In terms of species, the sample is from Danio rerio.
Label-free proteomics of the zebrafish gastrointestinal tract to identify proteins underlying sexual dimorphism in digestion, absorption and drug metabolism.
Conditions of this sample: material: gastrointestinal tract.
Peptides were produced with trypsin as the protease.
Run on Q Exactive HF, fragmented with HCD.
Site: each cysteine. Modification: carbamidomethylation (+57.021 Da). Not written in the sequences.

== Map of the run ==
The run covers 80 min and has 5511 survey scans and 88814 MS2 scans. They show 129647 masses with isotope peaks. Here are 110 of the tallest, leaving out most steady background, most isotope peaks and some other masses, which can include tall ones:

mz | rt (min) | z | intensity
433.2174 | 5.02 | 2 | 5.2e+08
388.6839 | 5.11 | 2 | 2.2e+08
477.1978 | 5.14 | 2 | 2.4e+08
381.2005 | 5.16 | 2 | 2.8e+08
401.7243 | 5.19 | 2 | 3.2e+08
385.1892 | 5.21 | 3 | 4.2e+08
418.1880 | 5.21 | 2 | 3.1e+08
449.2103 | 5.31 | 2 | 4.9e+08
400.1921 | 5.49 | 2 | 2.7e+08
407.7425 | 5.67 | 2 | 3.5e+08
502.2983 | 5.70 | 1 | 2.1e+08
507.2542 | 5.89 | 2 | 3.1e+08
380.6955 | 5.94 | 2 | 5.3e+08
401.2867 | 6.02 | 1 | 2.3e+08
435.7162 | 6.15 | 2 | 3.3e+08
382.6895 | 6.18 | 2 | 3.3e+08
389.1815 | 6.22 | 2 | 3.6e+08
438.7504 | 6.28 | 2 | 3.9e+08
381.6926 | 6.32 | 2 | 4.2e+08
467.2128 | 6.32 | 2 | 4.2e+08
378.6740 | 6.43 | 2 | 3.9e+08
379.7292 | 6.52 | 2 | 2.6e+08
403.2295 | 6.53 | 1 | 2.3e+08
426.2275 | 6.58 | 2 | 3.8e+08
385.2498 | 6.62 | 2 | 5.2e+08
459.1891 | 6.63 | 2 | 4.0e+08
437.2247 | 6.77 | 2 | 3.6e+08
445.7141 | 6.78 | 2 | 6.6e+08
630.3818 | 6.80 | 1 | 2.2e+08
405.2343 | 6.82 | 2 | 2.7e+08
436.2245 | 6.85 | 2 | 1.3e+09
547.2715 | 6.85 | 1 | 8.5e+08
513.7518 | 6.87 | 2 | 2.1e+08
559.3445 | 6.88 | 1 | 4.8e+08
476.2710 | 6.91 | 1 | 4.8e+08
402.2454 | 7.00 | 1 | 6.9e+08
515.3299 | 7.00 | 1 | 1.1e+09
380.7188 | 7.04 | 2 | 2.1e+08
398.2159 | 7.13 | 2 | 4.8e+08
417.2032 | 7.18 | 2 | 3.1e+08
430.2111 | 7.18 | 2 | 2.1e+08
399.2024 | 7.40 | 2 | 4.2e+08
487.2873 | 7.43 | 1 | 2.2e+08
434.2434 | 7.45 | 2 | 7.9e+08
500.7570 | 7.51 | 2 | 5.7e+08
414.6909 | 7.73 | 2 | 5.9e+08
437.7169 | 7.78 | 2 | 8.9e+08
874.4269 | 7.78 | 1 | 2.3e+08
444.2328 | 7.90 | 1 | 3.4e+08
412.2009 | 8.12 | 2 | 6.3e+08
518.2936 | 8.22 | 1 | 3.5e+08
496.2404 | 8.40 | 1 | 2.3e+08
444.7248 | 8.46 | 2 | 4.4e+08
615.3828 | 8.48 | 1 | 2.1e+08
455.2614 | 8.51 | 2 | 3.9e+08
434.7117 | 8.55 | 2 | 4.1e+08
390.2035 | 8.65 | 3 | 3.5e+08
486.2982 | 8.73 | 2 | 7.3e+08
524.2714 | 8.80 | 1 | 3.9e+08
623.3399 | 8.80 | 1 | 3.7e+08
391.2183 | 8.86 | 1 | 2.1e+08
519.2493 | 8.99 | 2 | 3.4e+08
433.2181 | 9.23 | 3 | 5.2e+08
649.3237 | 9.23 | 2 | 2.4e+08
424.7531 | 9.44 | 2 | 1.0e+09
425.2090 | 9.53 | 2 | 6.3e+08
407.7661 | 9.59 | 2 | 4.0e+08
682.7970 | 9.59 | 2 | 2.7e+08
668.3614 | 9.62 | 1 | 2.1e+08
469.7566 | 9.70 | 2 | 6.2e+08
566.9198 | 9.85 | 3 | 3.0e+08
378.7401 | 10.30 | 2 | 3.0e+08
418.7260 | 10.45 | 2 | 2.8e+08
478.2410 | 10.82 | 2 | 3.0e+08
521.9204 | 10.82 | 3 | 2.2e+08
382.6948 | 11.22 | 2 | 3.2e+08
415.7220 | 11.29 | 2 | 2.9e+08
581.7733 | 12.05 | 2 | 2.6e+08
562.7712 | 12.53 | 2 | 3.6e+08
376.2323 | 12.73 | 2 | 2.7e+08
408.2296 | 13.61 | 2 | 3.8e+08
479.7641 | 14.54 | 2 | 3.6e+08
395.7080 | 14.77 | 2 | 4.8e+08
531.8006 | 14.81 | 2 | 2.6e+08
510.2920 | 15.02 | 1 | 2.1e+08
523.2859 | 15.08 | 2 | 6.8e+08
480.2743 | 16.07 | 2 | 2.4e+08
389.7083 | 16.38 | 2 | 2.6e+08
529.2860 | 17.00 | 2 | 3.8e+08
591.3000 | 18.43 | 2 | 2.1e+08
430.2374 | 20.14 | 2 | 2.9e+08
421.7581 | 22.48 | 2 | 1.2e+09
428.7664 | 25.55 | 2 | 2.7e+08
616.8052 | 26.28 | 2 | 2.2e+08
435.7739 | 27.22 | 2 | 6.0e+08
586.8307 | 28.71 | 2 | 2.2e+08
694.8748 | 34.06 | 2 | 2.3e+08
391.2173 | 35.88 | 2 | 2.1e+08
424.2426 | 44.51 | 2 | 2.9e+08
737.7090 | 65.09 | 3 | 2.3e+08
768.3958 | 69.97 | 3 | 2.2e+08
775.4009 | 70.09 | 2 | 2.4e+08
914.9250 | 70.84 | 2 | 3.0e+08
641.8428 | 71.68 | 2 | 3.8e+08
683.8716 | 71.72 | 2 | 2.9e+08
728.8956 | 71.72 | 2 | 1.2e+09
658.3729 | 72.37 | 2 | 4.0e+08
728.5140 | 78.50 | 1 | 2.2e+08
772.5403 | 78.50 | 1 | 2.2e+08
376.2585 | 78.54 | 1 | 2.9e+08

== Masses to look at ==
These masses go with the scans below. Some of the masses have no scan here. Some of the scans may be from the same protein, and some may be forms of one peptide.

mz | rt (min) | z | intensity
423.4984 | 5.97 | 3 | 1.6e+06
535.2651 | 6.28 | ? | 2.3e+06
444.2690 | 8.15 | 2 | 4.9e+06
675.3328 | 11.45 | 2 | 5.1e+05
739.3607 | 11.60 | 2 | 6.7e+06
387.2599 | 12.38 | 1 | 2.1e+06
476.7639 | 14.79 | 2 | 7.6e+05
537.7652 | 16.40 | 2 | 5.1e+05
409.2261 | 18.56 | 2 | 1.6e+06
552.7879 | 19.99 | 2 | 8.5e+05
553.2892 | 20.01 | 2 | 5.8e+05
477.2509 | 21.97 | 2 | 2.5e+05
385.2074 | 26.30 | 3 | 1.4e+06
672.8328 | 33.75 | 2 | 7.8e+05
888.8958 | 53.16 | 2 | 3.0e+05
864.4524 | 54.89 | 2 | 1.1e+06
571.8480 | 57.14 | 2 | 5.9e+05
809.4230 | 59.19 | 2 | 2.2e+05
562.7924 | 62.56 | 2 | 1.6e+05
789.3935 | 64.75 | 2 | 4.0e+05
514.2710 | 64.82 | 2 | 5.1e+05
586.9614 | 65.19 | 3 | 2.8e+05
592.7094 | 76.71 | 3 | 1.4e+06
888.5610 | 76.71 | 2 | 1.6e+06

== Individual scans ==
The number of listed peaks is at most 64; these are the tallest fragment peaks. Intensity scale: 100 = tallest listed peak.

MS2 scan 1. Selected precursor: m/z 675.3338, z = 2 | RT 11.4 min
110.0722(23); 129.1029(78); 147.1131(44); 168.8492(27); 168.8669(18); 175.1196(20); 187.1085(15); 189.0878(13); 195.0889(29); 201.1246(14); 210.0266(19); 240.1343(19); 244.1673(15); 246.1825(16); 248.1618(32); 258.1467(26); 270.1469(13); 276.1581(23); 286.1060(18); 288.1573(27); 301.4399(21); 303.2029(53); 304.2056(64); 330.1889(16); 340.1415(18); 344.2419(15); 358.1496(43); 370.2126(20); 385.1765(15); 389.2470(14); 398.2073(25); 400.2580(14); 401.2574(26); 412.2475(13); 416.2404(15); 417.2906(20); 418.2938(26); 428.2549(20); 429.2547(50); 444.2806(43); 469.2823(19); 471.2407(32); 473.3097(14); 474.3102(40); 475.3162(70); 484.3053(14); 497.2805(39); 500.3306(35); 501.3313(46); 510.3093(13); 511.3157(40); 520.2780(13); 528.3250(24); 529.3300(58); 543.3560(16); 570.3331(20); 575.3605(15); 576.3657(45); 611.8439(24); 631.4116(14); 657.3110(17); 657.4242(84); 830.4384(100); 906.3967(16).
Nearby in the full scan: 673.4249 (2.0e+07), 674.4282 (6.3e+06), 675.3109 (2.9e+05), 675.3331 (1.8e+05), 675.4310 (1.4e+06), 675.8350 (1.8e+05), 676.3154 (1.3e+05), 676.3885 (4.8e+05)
Best hit: SEDKEW[+31.9898]VPVTK [doubtful]
Identified fragments: 129.1029 -> y1-H2O, 147.1131 -> y1, 444.2806 -> y4, 248.1618 -> y2, 906.3967 -> b7, 543.3560 -> y5, 189.0878 -> a2

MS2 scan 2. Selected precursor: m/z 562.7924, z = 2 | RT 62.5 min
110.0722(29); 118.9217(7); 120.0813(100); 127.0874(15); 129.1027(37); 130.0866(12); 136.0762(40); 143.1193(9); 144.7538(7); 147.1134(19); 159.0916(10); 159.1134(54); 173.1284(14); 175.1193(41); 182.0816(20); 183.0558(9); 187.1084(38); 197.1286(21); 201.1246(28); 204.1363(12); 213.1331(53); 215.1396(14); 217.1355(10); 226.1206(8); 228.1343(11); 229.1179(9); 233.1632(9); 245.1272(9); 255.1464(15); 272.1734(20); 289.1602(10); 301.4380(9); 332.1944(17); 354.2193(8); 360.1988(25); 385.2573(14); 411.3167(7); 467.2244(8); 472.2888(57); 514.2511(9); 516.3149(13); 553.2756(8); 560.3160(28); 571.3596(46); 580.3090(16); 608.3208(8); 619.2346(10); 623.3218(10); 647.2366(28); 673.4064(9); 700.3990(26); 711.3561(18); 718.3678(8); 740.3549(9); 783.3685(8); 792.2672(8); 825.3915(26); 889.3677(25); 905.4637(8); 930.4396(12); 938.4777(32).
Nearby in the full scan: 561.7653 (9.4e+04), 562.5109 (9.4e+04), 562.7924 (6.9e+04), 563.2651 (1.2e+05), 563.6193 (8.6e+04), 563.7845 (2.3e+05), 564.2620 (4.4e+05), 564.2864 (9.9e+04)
Best hit: SVLNMIYER [confident]
Identified fragments: 159.1134 -> a2, 175.1193 -> y1, 136.0762 -> imm Y, 187.1084 -> b2, 938.4777 -> y7, 825.3915 -> y6, 711.3561 -> y5, 580.3090 -> y4, 467.2244 -> y3

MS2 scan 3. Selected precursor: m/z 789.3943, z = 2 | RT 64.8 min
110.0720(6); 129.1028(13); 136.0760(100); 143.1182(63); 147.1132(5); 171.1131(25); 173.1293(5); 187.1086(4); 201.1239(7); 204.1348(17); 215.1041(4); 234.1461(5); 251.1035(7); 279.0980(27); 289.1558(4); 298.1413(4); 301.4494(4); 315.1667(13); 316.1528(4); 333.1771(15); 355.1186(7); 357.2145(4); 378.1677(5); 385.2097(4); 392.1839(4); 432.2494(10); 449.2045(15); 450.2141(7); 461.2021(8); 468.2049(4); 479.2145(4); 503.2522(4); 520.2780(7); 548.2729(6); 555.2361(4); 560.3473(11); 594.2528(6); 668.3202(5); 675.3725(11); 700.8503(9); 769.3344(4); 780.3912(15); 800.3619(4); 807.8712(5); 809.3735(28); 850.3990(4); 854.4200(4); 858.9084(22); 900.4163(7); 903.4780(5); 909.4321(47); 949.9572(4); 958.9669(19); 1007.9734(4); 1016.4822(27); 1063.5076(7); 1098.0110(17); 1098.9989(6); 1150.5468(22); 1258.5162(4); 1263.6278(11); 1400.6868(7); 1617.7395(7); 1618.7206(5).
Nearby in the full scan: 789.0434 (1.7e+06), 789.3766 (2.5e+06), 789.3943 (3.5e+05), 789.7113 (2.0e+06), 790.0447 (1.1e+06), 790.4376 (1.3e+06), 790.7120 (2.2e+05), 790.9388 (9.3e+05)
Best hit: QPAENALQYLTDSK [fairly confident]
Identified fragments: 136.0760 -> imm Y, 780.3912 -> prec-H2O++, 129.1028 -> y1-H2O, 1263.6278 -> y11-H2O, 450.2141 -> y4, 594.2528 -> b6-NH3, 147.1132 -> y1, 234.1461 -> y2, 668.3202 -> y12-NH3++, 854.4200 -> y7, 298.1413 -> int. PAE
Likely interfering peptide: GLYDVTVGCHLSCLDDKVEGK, 3+, precursor 789.04. Ions: 171.1131 -> b2, 204.1348 -> y2, 333.1771 -> y3, 449.2045 -> b4, 548.2729 -> b5, 903.4780 -> y8, 1063.5076 -> y9, 1150.5468 -> y10, 1400.6868 -> y12, 1617.7395 -> y14

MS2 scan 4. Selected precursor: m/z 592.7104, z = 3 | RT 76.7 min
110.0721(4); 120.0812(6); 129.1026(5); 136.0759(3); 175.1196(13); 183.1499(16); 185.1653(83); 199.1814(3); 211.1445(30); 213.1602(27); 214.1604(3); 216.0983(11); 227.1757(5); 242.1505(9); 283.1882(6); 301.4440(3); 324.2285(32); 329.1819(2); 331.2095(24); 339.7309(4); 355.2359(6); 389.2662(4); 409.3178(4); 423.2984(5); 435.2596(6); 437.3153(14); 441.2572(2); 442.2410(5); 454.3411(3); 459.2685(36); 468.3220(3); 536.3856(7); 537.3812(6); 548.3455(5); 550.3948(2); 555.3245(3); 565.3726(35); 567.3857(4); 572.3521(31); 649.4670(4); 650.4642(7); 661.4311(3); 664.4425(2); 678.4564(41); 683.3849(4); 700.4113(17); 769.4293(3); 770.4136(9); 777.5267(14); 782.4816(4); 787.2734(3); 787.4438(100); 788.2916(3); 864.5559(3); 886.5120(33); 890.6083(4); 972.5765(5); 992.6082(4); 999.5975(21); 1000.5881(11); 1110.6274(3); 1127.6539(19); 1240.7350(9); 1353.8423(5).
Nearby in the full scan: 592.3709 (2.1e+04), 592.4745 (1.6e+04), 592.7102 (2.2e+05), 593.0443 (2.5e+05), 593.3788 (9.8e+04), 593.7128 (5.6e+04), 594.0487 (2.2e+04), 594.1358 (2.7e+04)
Best hit: VIPLLLQLVSQIQGVR [confident]
Identified fragments: 787.4438 -> y7, 185.1653 -> a2, 678.4564 -> int. PLLLQL, 459.2685 -> y4, 565.3726 -> int. PLLLQ, 886.5120 -> y8, 324.2285 -> int. IPL, 572.3521 -> y5, 211.1445 -> int. IP, 213.1602 -> b2, 331.2095 -> y3, 999.5975 -> y9, 1127.6539 -> y10, 700.4113 -> y6, 183.1499 -> int. IP-CO, 437.3153 -> int. IPLL, 777.5267 -> b7, 175.1196 -> y1, 216.0983 -> int. SQ, 1240.7350 -> y11, 242.1505 -> int. LQ, 770.4136 -> y7-NH3, 536.3856 -> b5, 355.2359 -> int. LLQ, 423.2984 -> b4, 227.1757 -> int. LL, 442.2410 -> y4-NH3, 683.3849 -> y6-NH3, 649.4670 -> b6, 782.4816 -> y14++, 890.6083 -> b8, 468.3220 -> int. LLLQ, 769.4293 -> y7-H2O, 199.1814 -> int. LL-CO, 1110.6274 -> y10-NH3, 555.3245 -> y5-NH3, 329.1819 -> int. SQI, 441.2572 -> y4-H2O

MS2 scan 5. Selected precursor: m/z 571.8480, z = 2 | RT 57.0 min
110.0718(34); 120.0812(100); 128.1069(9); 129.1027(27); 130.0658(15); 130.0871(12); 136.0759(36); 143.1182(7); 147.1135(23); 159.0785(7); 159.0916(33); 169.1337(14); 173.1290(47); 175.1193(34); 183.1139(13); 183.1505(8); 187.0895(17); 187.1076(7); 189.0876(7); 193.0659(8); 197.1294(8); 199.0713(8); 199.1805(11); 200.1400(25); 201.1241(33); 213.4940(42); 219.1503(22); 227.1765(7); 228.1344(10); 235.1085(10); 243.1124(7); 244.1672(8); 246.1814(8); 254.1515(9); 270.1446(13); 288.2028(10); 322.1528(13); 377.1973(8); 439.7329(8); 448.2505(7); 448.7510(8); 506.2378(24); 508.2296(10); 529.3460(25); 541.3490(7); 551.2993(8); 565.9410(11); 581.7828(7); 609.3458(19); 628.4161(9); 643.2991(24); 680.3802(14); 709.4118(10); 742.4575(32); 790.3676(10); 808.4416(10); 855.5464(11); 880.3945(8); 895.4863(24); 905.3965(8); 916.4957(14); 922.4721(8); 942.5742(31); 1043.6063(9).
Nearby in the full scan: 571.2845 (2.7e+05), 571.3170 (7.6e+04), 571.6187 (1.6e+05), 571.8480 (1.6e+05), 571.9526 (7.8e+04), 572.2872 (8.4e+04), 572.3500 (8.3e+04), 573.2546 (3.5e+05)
Best hit: VTSLNVGAIIR [confident]
Identified fragments: 173.1290 -> a2, 175.1193 -> y1, 201.1241 -> b2, 742.4575 -> y7, 942.5742 -> y9, 529.3460 -> y5, 183.1139 -> b2-H2O, 270.1446 -> b3-H2O, 855.5464 -> y8, 228.1344 -> int. VGA, 288.2028 -> y2, 628.4161 -> y6

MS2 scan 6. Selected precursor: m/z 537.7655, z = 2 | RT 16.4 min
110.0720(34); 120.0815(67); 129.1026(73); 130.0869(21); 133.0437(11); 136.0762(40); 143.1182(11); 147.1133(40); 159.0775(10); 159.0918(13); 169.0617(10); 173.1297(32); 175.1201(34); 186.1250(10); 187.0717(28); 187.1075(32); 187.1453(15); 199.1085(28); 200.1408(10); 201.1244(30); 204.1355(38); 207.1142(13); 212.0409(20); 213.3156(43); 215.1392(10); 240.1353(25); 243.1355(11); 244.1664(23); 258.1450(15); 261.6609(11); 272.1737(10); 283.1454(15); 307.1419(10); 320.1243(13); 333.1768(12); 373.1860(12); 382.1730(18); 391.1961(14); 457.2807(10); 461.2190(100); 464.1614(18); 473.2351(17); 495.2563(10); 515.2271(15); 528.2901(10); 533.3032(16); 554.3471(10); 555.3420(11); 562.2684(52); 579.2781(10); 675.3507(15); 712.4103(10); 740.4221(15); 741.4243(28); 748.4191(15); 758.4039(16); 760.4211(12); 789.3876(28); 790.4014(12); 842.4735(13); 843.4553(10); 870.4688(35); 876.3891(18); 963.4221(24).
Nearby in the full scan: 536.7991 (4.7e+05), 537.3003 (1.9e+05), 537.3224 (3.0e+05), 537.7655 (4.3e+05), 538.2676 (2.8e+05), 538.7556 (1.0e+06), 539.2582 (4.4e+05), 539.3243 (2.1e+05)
Best hit: EGVNLTPGCK [confident]
Identified fragments: 461.2190 -> y4, 129.1026 -> y1-H2O, 562.2684 -> y5, 147.1133 -> y1, 789.3876 -> y7, 187.0717 -> b2, 130.0869 -> y1-NH3, 382.1730 -> b4-H2O, 258.1450 -> a3, 675.3507 -> y6, 133.0437 -> imm C(cam), 495.2563 -> b5-H2O, 159.0775 -> a2, 169.0617 -> b2-H2O, 307.1419 -> y2

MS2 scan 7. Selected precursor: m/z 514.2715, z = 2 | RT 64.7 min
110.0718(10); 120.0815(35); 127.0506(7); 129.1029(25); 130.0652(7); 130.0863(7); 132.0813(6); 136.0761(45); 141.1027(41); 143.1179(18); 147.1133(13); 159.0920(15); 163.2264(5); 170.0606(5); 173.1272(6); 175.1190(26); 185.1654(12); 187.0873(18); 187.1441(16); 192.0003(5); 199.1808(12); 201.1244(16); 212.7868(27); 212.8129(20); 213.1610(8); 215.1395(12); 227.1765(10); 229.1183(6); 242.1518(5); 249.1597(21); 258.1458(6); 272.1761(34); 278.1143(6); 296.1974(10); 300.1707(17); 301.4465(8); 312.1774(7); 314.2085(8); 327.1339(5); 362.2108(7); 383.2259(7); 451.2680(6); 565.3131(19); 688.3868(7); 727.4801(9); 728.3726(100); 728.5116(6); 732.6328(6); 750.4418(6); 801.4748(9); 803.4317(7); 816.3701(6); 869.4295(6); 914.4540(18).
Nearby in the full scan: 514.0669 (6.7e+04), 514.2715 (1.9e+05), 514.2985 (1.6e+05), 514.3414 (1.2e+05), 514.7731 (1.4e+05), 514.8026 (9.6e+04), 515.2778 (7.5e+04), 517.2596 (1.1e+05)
Best hit: LWYNYLR [fairly confident]
Identified fragments: 728.3726 -> y5, 136.0761 -> imm Y, 272.1761 -> a2, 175.1190 -> y1, 565.3131 -> y4, 914.4540 -> y6, 300.1707 -> b2, 159.0920 -> imm W, 451.2680 -> y3

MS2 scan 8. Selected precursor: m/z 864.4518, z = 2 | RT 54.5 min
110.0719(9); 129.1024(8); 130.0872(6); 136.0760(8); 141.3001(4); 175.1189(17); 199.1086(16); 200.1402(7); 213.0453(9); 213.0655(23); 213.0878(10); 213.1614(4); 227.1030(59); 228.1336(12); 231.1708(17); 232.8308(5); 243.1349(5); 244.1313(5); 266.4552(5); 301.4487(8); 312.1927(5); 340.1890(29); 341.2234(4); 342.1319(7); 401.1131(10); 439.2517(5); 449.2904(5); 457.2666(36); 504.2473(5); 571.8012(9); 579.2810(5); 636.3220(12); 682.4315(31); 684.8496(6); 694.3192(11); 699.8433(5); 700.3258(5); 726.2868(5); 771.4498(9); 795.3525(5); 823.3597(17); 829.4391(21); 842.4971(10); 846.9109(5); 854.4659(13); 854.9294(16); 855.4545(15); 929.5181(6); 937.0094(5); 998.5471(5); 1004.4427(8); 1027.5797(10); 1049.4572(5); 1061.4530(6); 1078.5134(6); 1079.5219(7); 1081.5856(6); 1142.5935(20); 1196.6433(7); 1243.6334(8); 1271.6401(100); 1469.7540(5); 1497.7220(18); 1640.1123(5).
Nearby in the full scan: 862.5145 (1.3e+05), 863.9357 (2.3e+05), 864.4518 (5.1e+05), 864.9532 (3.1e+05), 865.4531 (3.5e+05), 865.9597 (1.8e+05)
Best hit: VLVHPPQAGQDEPELV [confident]
Identified fragments: 1271.6401 -> b12, 457.2666 -> y4, 340.1890 -> int. PEL, 1142.5935 -> b11, 1497.7220 -> b14, 231.1708 -> y2, 855.4545 -> prec-H2O++, 636.3220 -> b12++, 842.4971 -> b8, 1027.5797 -> b10, 110.0719 -> imm H, 771.4498 -> b7, 571.8012 -> b11++, 342.1319 -> int. DEP, 684.8496 -> b13++, 700.3258 -> y13-NH3++, 439.2517 -> y4-H2O, 449.2904 -> b4, 699.8433 -> y13-H2O++, 213.1614 -> b2

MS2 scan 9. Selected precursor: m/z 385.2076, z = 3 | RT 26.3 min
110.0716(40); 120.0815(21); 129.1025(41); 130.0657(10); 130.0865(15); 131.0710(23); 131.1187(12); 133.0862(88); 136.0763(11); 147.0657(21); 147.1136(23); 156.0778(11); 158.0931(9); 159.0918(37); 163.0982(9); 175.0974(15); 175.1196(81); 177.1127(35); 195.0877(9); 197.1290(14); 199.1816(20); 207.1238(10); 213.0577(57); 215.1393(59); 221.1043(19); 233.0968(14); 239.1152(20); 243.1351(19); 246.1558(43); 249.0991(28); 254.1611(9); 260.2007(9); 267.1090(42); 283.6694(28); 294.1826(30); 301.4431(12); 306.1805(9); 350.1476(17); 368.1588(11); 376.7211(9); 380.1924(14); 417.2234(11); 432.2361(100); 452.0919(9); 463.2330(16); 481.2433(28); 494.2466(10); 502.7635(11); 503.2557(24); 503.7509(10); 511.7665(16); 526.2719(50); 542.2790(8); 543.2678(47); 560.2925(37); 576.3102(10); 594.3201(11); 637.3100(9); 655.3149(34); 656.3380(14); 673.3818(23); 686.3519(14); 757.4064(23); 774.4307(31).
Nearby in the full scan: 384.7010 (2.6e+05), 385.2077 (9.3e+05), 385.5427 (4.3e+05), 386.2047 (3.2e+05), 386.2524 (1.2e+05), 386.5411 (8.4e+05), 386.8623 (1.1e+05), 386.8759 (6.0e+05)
Best hit: IEHTLQWAR [confident]
Identified fragments: 432.2361 -> y3, 175.1196 -> y1, 215.1393 -> a2, 543.2678 -> y4-NH3, 246.1558 -> y2, 267.1090 -> int. EH, 110.0716 -> imm H, 560.2925 -> y4, 159.0918 -> imm W, 774.4307 -> y6, 249.0991 -> int. EH-H2O, 481.2433 -> b4, 757.4064 -> y6-NH3, 673.3818 -> y5, 239.1152 -> int. HT, 221.1043 -> int. HT-H2O, 243.1351 -> b2, 350.1476 -> int. EHT-H2O, 511.7665 -> y8-H2O++, 463.2330 -> b4-H2O, 380.1924 -> b3, 368.1588 -> int. EHT, 594.3201 -> b5, 576.3102 -> b5-H2O, 158.0931 -> y1-NH3

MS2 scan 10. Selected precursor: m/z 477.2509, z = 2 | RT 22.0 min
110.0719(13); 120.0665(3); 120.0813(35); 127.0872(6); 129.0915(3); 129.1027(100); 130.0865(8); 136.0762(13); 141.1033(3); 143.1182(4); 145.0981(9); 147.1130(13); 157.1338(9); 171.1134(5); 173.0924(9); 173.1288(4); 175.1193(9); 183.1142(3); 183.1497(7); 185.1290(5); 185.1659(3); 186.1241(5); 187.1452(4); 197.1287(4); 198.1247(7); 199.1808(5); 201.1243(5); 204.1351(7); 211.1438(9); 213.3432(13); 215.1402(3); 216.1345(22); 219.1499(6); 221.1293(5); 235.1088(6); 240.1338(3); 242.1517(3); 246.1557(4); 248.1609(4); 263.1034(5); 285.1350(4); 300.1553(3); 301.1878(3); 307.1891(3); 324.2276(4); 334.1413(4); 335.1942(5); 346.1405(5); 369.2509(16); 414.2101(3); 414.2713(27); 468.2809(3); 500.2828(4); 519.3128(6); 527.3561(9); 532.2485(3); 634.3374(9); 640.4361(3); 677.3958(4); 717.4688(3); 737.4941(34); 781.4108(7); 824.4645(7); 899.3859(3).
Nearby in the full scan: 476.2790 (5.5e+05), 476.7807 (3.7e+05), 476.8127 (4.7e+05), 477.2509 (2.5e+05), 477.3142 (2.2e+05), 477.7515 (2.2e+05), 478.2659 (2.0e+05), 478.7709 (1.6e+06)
Best hit: ATFDAISKT [leaning]
Identified fragments: 120.0813 -> imm F, 173.0924 -> b2, 634.3374 -> y6, 145.0981 -> a2, 781.4108 -> y7, 519.3128 -> y5, 335.1942 -> y3, 248.1609 -> y2, 120.0665 -> y1

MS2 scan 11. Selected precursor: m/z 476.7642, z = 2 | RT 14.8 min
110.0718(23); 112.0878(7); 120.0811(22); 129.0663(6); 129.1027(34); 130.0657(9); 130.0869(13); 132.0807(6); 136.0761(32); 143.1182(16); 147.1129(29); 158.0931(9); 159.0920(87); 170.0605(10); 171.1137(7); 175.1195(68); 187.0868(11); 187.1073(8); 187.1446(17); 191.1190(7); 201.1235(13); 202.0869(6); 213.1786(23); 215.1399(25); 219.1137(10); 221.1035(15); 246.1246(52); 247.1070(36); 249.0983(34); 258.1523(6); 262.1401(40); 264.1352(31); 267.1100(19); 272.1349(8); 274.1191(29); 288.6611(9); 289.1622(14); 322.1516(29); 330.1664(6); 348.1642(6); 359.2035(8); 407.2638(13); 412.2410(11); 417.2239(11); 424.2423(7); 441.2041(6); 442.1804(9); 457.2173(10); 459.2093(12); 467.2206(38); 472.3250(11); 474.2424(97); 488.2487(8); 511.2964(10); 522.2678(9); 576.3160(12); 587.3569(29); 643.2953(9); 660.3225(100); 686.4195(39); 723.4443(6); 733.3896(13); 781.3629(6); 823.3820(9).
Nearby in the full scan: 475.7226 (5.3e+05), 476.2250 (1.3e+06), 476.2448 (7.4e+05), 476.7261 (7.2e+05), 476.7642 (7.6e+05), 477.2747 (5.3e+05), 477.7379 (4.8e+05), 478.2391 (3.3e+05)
Best hit: EHVDLIAR [confident]
Identified fragments: 175.1195 -> y1, 686.4195 -> y6, 249.0983 -> b2-H2O, 587.3569 -> y5, 110.0718 -> imm H, 267.1100 -> b2, 412.2410 -> y7++, 472.3250 -> y4, 158.0931 -> y1-NH3, 112.0878 -> imm R-NH3, 348.1642 -> b3-H2O
Likely interfering peptide: QYWGQNR, 2+, precursor 476.22. Ions: 289.1622 -> y2, 417.2239 -> y3, 474.2424 -> y4, 660.3225 -> y5, 823.3820 -> y6

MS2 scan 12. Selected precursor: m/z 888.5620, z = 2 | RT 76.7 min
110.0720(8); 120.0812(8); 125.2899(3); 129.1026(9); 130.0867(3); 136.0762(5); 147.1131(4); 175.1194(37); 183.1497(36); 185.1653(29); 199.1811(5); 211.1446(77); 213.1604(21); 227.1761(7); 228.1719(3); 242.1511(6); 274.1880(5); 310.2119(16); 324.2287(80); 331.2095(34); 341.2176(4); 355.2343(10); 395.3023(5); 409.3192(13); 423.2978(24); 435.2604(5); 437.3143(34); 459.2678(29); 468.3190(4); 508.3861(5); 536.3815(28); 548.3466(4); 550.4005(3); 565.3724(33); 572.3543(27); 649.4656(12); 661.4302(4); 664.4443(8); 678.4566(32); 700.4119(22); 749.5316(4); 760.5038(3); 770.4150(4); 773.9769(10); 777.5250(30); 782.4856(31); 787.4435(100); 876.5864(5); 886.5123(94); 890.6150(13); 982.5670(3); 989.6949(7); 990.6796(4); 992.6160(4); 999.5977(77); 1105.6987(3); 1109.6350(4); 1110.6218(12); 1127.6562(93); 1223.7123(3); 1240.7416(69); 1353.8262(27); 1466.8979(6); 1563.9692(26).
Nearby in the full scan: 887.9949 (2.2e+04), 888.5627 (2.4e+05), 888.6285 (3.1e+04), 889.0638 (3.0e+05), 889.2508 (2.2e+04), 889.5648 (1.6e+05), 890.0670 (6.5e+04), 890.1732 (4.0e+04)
The same neutral mass as scan 4, at another charge and at about the same time. Recurring here: scan 4's y5, y6, y7, y8, y9, y10, y11 and y14++.
Best hit: VIPLLLQLVSQIQGVR [confident]
Identified fragments: 787.4435 -> y7, 886.5123 -> y8, 1127.6562 -> y10, 324.2287 -> int. IPL, 999.5977 -> y9, 211.1446 -> int. IP, 1240.7416 -> y11, 175.1194 -> y1, 183.1497 -> int. IP-CO, 331.2095 -> y3, 437.3143 -> int. IPLL, 565.3724 -> int. PLLLQ, 678.4566 -> int. PLLLQL, 782.4856 -> y14++, 777.5250 -> b7, 459.2678 -> y4, 185.1653 -> a2, 536.3815 -> b5, 572.3543 -> y5, 1353.8262 -> y12, 1563.9692 -> y14, 423.2978 -> b4, 700.4119 -> y6, 213.1604 -> b2, 310.2119 -> b3, 890.6150 -> b8, 649.4656 -> b6, 1110.6218 -> y10-NH3, 773.9769 -> y14-NH3++, 355.2343 -> int. LLQ, 227.1761 -> int. LL, 242.1511 -> int. LQ, 1466.8979 -> y13, 199.1811 -> int. LL-CO, 274.1880 -> y2, 395.3023 -> a4, 508.3861 -> a5, 749.5316 -> a7, 770.4150 -> y7-NH3, 468.3190 -> int. LLLQ, 341.2176 -> int. QLV, 982.5670 -> y9-NH3, 1223.7123 -> y11-NH3, 760.5038 -> b7-NH3

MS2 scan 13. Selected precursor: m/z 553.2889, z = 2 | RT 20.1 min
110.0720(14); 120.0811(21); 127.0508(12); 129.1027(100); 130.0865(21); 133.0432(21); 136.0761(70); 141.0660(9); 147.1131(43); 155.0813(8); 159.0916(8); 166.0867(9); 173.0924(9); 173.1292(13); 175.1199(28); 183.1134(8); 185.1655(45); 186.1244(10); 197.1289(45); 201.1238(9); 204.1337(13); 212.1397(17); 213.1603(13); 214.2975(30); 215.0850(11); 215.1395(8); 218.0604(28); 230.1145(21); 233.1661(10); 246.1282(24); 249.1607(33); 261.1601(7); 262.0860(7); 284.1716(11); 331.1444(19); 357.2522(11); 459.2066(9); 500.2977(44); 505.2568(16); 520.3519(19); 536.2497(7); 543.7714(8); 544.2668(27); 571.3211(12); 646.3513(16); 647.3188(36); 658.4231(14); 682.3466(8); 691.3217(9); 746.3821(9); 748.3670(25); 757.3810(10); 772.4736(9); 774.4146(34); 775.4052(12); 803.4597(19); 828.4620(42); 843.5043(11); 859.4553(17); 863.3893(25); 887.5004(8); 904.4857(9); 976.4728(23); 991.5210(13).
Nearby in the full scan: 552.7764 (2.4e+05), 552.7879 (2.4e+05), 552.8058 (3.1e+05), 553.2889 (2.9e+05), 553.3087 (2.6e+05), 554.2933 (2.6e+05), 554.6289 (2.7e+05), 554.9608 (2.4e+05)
Best hit: KLDSWDNVK via the M+1 peak [fairly confident]
Identified fragments: 129.1027 -> y1-H2O, 147.1131 -> y1, 544.2668 -> prec-NH3++, 748.3670 -> y6, 863.3893 -> y7, 976.4728 -> y8, 130.0865 -> y1-NH3, 159.0916 -> imm W

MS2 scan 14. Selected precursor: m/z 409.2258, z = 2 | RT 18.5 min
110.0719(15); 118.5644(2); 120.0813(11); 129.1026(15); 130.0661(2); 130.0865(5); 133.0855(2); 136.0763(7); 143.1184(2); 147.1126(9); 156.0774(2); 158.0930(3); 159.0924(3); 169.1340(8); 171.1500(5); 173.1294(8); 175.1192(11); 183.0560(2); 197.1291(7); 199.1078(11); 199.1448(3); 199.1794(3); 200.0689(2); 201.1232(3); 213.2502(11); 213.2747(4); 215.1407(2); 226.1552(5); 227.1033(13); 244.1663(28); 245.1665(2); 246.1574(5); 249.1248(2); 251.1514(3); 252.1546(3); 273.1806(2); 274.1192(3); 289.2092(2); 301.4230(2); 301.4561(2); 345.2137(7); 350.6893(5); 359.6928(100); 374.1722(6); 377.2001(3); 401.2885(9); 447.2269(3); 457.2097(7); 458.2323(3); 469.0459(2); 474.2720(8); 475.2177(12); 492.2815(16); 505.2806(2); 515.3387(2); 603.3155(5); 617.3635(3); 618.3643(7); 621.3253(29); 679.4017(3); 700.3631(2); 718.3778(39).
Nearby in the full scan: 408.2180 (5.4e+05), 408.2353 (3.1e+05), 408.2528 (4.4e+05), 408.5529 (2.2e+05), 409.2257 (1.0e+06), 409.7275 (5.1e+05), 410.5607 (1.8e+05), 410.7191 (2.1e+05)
Best hit: VPEFTPK [confident]
Identified fragments: 359.6928 -> y6++, 718.3778 -> y6, 621.3253 -> y5, 244.1663 -> y2, 492.2815 -> y4, 129.1026 -> y1-H2O, 227.1033 -> int. PE, 475.2177 -> int. PEFT, 120.0813 -> imm F, 199.1078 -> int. TP, 147.1126 -> y1, 474.2720 -> y4-H2O, 169.1340 -> a2, 197.1291 -> b2, 345.2137 -> y3, 374.1722 -> int. PEF, 226.1552 -> y2-H2O, 603.3155 -> y5-H2O, 130.0865 -> y1-NH3, 350.6893 -> y6-H2O++, 700.3631 -> y6-H2O, 249.1248 -> int. FT

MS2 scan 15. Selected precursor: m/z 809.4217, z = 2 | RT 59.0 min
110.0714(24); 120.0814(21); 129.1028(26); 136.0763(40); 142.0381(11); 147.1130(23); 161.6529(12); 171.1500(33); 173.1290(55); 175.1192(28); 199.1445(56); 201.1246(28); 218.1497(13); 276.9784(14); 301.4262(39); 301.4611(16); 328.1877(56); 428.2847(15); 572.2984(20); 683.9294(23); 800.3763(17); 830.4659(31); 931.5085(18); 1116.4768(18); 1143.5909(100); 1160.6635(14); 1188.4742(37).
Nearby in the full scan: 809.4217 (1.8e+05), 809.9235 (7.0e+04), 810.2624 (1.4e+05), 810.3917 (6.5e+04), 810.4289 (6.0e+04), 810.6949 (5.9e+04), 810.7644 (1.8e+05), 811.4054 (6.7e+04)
Best hit: VVEFPDTPTVSEGLK [confident]
Identified fragments: 1143.5909 -> y11, 199.1445 -> b2, 328.1877 -> b3, 173.1290 -> int. TV-CO, 171.1500 -> a2, 830.4659 -> y8, 201.1246 -> int. TV, 129.1028 -> y1-H2O, 147.1130 -> y1, 120.0814 -> imm F, 931.5085 -> y9

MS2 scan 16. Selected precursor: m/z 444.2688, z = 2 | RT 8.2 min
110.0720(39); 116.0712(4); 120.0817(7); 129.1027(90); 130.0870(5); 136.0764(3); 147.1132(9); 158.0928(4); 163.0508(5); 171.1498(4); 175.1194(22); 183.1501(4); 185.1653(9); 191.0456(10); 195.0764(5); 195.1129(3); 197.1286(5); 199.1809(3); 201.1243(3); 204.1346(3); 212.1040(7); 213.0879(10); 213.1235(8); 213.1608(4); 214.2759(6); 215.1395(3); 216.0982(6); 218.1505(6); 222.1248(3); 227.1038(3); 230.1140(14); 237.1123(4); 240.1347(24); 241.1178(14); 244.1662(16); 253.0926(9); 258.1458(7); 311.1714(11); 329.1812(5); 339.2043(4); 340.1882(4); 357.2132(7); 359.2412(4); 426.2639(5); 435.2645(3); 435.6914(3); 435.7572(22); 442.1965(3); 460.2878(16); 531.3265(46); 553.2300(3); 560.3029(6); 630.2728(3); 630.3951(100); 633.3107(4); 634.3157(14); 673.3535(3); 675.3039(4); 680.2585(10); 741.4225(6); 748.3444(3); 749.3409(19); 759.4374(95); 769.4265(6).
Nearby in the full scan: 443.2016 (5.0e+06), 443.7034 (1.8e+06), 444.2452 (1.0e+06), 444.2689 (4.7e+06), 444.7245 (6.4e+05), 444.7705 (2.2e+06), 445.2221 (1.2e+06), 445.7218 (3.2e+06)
Best hit: KEVATAIR [confident]
Identified fragments: 630.3951 -> y6, 759.4374 -> y7, 531.3265 -> y5, 240.1347 -> b2-H2O, 435.7572 -> prec-NH3++, 175.1194 -> y1, 460.2878 -> y4, 241.1178 -> b2-NH3, 258.1458 -> b2, 357.2132 -> b3, 741.4225 -> y7-H2O, 359.2412 -> y3, 339.2043 -> b3-H2O, 158.0928 -> y1-NH3, 340.1882 -> b3-NH3, 435.2645 -> prec-H2O++

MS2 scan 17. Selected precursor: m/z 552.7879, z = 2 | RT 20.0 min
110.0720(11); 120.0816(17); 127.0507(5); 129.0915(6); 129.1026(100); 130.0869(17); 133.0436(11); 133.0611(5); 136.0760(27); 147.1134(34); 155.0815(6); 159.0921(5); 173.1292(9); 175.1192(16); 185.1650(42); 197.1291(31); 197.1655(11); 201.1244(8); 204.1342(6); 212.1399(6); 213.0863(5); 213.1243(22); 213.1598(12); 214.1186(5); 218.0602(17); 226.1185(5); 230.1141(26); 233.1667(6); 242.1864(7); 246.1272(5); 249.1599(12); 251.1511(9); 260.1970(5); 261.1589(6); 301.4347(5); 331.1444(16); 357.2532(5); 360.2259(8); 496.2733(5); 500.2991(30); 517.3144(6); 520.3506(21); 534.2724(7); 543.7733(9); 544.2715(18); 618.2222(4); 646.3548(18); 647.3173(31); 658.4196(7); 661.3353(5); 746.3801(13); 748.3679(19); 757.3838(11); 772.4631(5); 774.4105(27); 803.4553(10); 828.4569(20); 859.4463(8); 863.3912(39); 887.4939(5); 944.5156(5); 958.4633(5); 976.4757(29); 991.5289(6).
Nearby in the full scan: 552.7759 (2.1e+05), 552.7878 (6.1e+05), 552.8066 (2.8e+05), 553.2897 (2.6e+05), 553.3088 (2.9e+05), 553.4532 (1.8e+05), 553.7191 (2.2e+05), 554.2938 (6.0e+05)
Best hit: KLDSWDNVK [confident]
Identified fragments: 129.1026 -> y1-H2O, 863.3912 -> y7, 147.1134 -> y1, 976.4757 -> y8, 748.3679 -> y6, 544.2715 -> prec-NH3++, 130.0869 -> y1-NH3, 360.2259 -> y3, 242.1864 -> b2, 661.3353 -> y5, 159.0921 -> imm W, 958.4633 -> b8

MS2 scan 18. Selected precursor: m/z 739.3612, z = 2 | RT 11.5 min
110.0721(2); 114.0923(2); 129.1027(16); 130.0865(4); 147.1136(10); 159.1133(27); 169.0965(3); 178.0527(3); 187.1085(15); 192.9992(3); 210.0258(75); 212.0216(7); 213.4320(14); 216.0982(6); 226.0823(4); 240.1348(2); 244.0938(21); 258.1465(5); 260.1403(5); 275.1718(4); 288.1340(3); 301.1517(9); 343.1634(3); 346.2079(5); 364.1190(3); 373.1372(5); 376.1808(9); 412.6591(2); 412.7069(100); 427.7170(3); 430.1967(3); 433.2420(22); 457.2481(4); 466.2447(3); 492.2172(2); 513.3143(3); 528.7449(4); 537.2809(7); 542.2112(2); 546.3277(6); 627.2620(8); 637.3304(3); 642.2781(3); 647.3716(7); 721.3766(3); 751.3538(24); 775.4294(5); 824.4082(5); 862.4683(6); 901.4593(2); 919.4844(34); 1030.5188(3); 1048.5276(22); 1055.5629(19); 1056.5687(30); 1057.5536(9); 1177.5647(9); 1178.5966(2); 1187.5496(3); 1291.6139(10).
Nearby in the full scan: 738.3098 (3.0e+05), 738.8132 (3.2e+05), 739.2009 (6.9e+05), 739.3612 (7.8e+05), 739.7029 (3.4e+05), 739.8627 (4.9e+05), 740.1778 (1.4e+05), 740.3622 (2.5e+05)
Best hit: DQEASEEKKSAQK [fairly confident]
Identified fragments: 433.2420 -> y4, 244.0938 -> b2, 129.1027 -> y1-H2O, 147.1136 -> y1, 216.0982 -> a2, 373.1372 -> b3, 258.1465 -> y2-NH3, 346.2079 -> y3, 130.0865 -> y1-NH3, 275.1718 -> y2, 226.0823 -> b2-H2O

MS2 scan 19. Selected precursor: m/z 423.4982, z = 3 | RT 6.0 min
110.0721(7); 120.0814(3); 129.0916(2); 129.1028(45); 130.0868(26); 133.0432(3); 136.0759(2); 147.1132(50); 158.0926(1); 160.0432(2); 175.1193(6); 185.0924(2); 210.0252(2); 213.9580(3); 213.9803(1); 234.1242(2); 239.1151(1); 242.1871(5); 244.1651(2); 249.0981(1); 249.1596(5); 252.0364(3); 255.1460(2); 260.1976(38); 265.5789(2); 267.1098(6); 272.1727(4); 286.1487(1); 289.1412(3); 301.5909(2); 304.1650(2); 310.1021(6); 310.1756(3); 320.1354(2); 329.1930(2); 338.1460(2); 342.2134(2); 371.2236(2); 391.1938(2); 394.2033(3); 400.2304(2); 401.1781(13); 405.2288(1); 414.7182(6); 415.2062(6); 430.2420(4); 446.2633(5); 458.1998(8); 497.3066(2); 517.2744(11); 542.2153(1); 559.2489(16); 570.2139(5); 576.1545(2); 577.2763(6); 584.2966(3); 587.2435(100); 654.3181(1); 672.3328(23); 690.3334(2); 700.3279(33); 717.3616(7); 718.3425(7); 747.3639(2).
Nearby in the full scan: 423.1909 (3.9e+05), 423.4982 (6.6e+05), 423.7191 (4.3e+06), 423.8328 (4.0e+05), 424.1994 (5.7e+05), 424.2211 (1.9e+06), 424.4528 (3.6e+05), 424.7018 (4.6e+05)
Best hit: none found

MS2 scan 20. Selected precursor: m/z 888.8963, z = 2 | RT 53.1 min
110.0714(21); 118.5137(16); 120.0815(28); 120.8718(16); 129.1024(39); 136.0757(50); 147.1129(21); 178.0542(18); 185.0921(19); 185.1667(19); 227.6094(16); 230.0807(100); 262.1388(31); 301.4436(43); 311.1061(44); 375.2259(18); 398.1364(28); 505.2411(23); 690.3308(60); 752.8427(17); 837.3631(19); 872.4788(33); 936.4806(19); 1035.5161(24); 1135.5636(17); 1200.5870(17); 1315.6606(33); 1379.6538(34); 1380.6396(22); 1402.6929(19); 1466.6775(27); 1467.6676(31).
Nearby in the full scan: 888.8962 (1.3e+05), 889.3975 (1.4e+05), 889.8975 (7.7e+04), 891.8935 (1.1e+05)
Best hit: YM[+15.9949]SPM[+15.9949]EAQDFGIIDK [fairly confident]
Identified fragments: 690.3308 -> y12++, 136.0757 -> imm Y, 311.1061 -> b2, 129.1024 -> y1-H2O, 1379.6538 -> y12, 1315.6606 -> y12-CH4SO, 262.1388 -> y2, 120.0815 -> imm F, 398.1364 -> b3, 1466.6775 -> y13, 147.1129 -> y1, 1402.6929 -> y13-CH4SO, 375.2259 -> y3, 1135.5636 -> y10

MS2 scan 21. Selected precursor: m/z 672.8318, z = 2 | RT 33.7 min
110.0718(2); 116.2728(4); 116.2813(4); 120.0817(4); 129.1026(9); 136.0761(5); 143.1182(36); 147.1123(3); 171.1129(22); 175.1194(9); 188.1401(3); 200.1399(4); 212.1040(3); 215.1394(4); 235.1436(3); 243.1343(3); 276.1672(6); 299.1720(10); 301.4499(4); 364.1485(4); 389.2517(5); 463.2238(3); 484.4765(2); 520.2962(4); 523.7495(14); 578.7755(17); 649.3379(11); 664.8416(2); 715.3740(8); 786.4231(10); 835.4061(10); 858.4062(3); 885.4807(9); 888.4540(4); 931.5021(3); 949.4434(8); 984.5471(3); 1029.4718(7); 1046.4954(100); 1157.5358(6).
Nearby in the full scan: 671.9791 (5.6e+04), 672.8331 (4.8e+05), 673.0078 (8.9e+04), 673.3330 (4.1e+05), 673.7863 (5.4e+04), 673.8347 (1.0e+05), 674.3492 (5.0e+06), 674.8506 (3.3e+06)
Best hit: GIQPNGEEMTLR [confident]
Identified fragments: 1046.4954 -> y9, 143.1182 -> a2, 171.1129 -> b2, 578.7755 -> y10-H2O++, 523.7495 -> y9++, 649.3379 -> y5, 835.4061 -> y7, 299.1720 -> b3, 175.1194 -> y1, 949.4434 -> y8, 1029.4718 -> y9-NH3, 1157.5358 -> y10-NH3, 389.2517 -> y3, 215.1394 -> int. TL, 520.2962 -> y4, 212.1040 -> int. PN

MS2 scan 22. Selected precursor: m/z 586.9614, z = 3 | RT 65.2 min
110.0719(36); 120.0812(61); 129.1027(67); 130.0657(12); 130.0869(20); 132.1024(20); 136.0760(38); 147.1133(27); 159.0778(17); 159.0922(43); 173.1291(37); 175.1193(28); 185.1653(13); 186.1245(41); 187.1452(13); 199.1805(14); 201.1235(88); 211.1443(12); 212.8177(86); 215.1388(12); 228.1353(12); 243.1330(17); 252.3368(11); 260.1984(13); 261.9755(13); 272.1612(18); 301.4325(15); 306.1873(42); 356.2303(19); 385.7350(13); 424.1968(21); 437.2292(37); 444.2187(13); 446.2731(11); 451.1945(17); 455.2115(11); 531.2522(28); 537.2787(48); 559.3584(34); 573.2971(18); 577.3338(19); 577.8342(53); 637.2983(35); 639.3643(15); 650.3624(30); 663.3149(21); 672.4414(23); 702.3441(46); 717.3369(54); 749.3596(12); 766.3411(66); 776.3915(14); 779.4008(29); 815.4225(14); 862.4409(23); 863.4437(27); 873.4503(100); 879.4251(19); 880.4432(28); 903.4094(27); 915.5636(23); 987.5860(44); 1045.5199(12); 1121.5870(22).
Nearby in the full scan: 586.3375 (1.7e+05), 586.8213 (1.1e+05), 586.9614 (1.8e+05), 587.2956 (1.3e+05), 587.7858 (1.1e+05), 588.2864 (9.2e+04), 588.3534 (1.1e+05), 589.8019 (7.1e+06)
Best hit: HTGQLLETIESVM[+15.9949]ER [confident]
Identified fragments: 766.3411 -> y6, 537.2787 -> b5, 702.3441 -> y6-CH4SO, 110.0719 -> imm H, 637.2983 -> y5, 650.3624 -> b6, 779.4008 -> b7, 175.1193 -> y1, 862.4409 -> b8-H2O, 424.1968 -> b4, 879.4251 -> y7, 573.2971 -> y5-CH4SO, 451.1945 -> y3, 815.4225 -> y7-CH4SO, 1045.5199 -> y9-CH4SO

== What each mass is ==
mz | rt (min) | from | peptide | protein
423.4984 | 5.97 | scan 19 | unknown | -
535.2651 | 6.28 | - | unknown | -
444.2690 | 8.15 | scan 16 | KEVATAIR | rps2
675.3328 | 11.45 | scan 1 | SEDKEW[+31.9898]VPVTK (only a guess) | rps2, if the peptide is right
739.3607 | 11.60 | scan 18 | DQEASEEKKSAQK | diaph1
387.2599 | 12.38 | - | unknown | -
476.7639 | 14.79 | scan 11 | EHVDLIAR | pdcd11
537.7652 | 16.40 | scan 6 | EGVNLTPGCK | pdcd11
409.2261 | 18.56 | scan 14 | VPEFTPK | uba1
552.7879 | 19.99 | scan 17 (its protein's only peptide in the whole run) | KLDSWDNVK | tmem26a (rests on one peptide)
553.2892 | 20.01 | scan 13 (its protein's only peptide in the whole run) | KLDSWDNVK via the M+1 peak | tmem26a (rests on one peptide)
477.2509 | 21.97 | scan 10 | ATFDAISKT (uncertain) | rps2, if the peptide is right
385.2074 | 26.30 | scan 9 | IEHTLQWAR | uba1
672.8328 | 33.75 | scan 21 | GIQPNGEEMTLR | uba1
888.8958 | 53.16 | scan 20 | YM[+15.9949]SPM[+15.9949]EAQDFGIIDK | clpp
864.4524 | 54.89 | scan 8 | VLVHPPQAGQDEPELV | clpp
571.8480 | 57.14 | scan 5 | VTSLNVGAIIR | xab2
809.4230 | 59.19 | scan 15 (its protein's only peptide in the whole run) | VVEFPDTPTVSEGLK | camkk1a (rests on one peptide)
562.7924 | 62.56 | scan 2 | SVLNMIYER | xab2
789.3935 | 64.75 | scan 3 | QPAENALQYLTDSK | uba1
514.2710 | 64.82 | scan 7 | LWYNYLR | xab2
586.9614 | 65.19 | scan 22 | HTGQLLETIESVM[+15.9949]ER | clpp
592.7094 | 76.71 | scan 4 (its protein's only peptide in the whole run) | VIPLLLQLVSQIQGVR | nomo (rests on one peptide)
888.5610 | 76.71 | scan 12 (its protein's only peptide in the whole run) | VIPLLLQLVSQIQGVR | nomo (rests on one peptide)

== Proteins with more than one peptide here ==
- Scans 2, 5 and 7: 3 peptides of Pre-mRNA-splicing factor SYF1 (xab2, Q1LY92). These scans cover residues 46-54, 65-71 and 230-240 of its 851 residues.
- Scans 3, 9, 14 and 21: 4 peptides of E1 ubiquitin-activating enzyme (uba1, A0A8M2B975). These scans cover residues 641-649, 658-671, 796-802 and 962-973 of its 1058 residues.
- Scans 6 and 11: 2 peptides of Protein RRP5 homolog (pdcd11, A0A8M1NCQ8). These scans cover residues 869-878 and 1704-1711 of its 1816 residues.
- Scans 8, 20 and 22: 3 peptides of ATP-dependent Clp protease proteolytic subunit (clpp, Q502B9). These scans cover residues 183-197 and 200-230 of its 266 residues.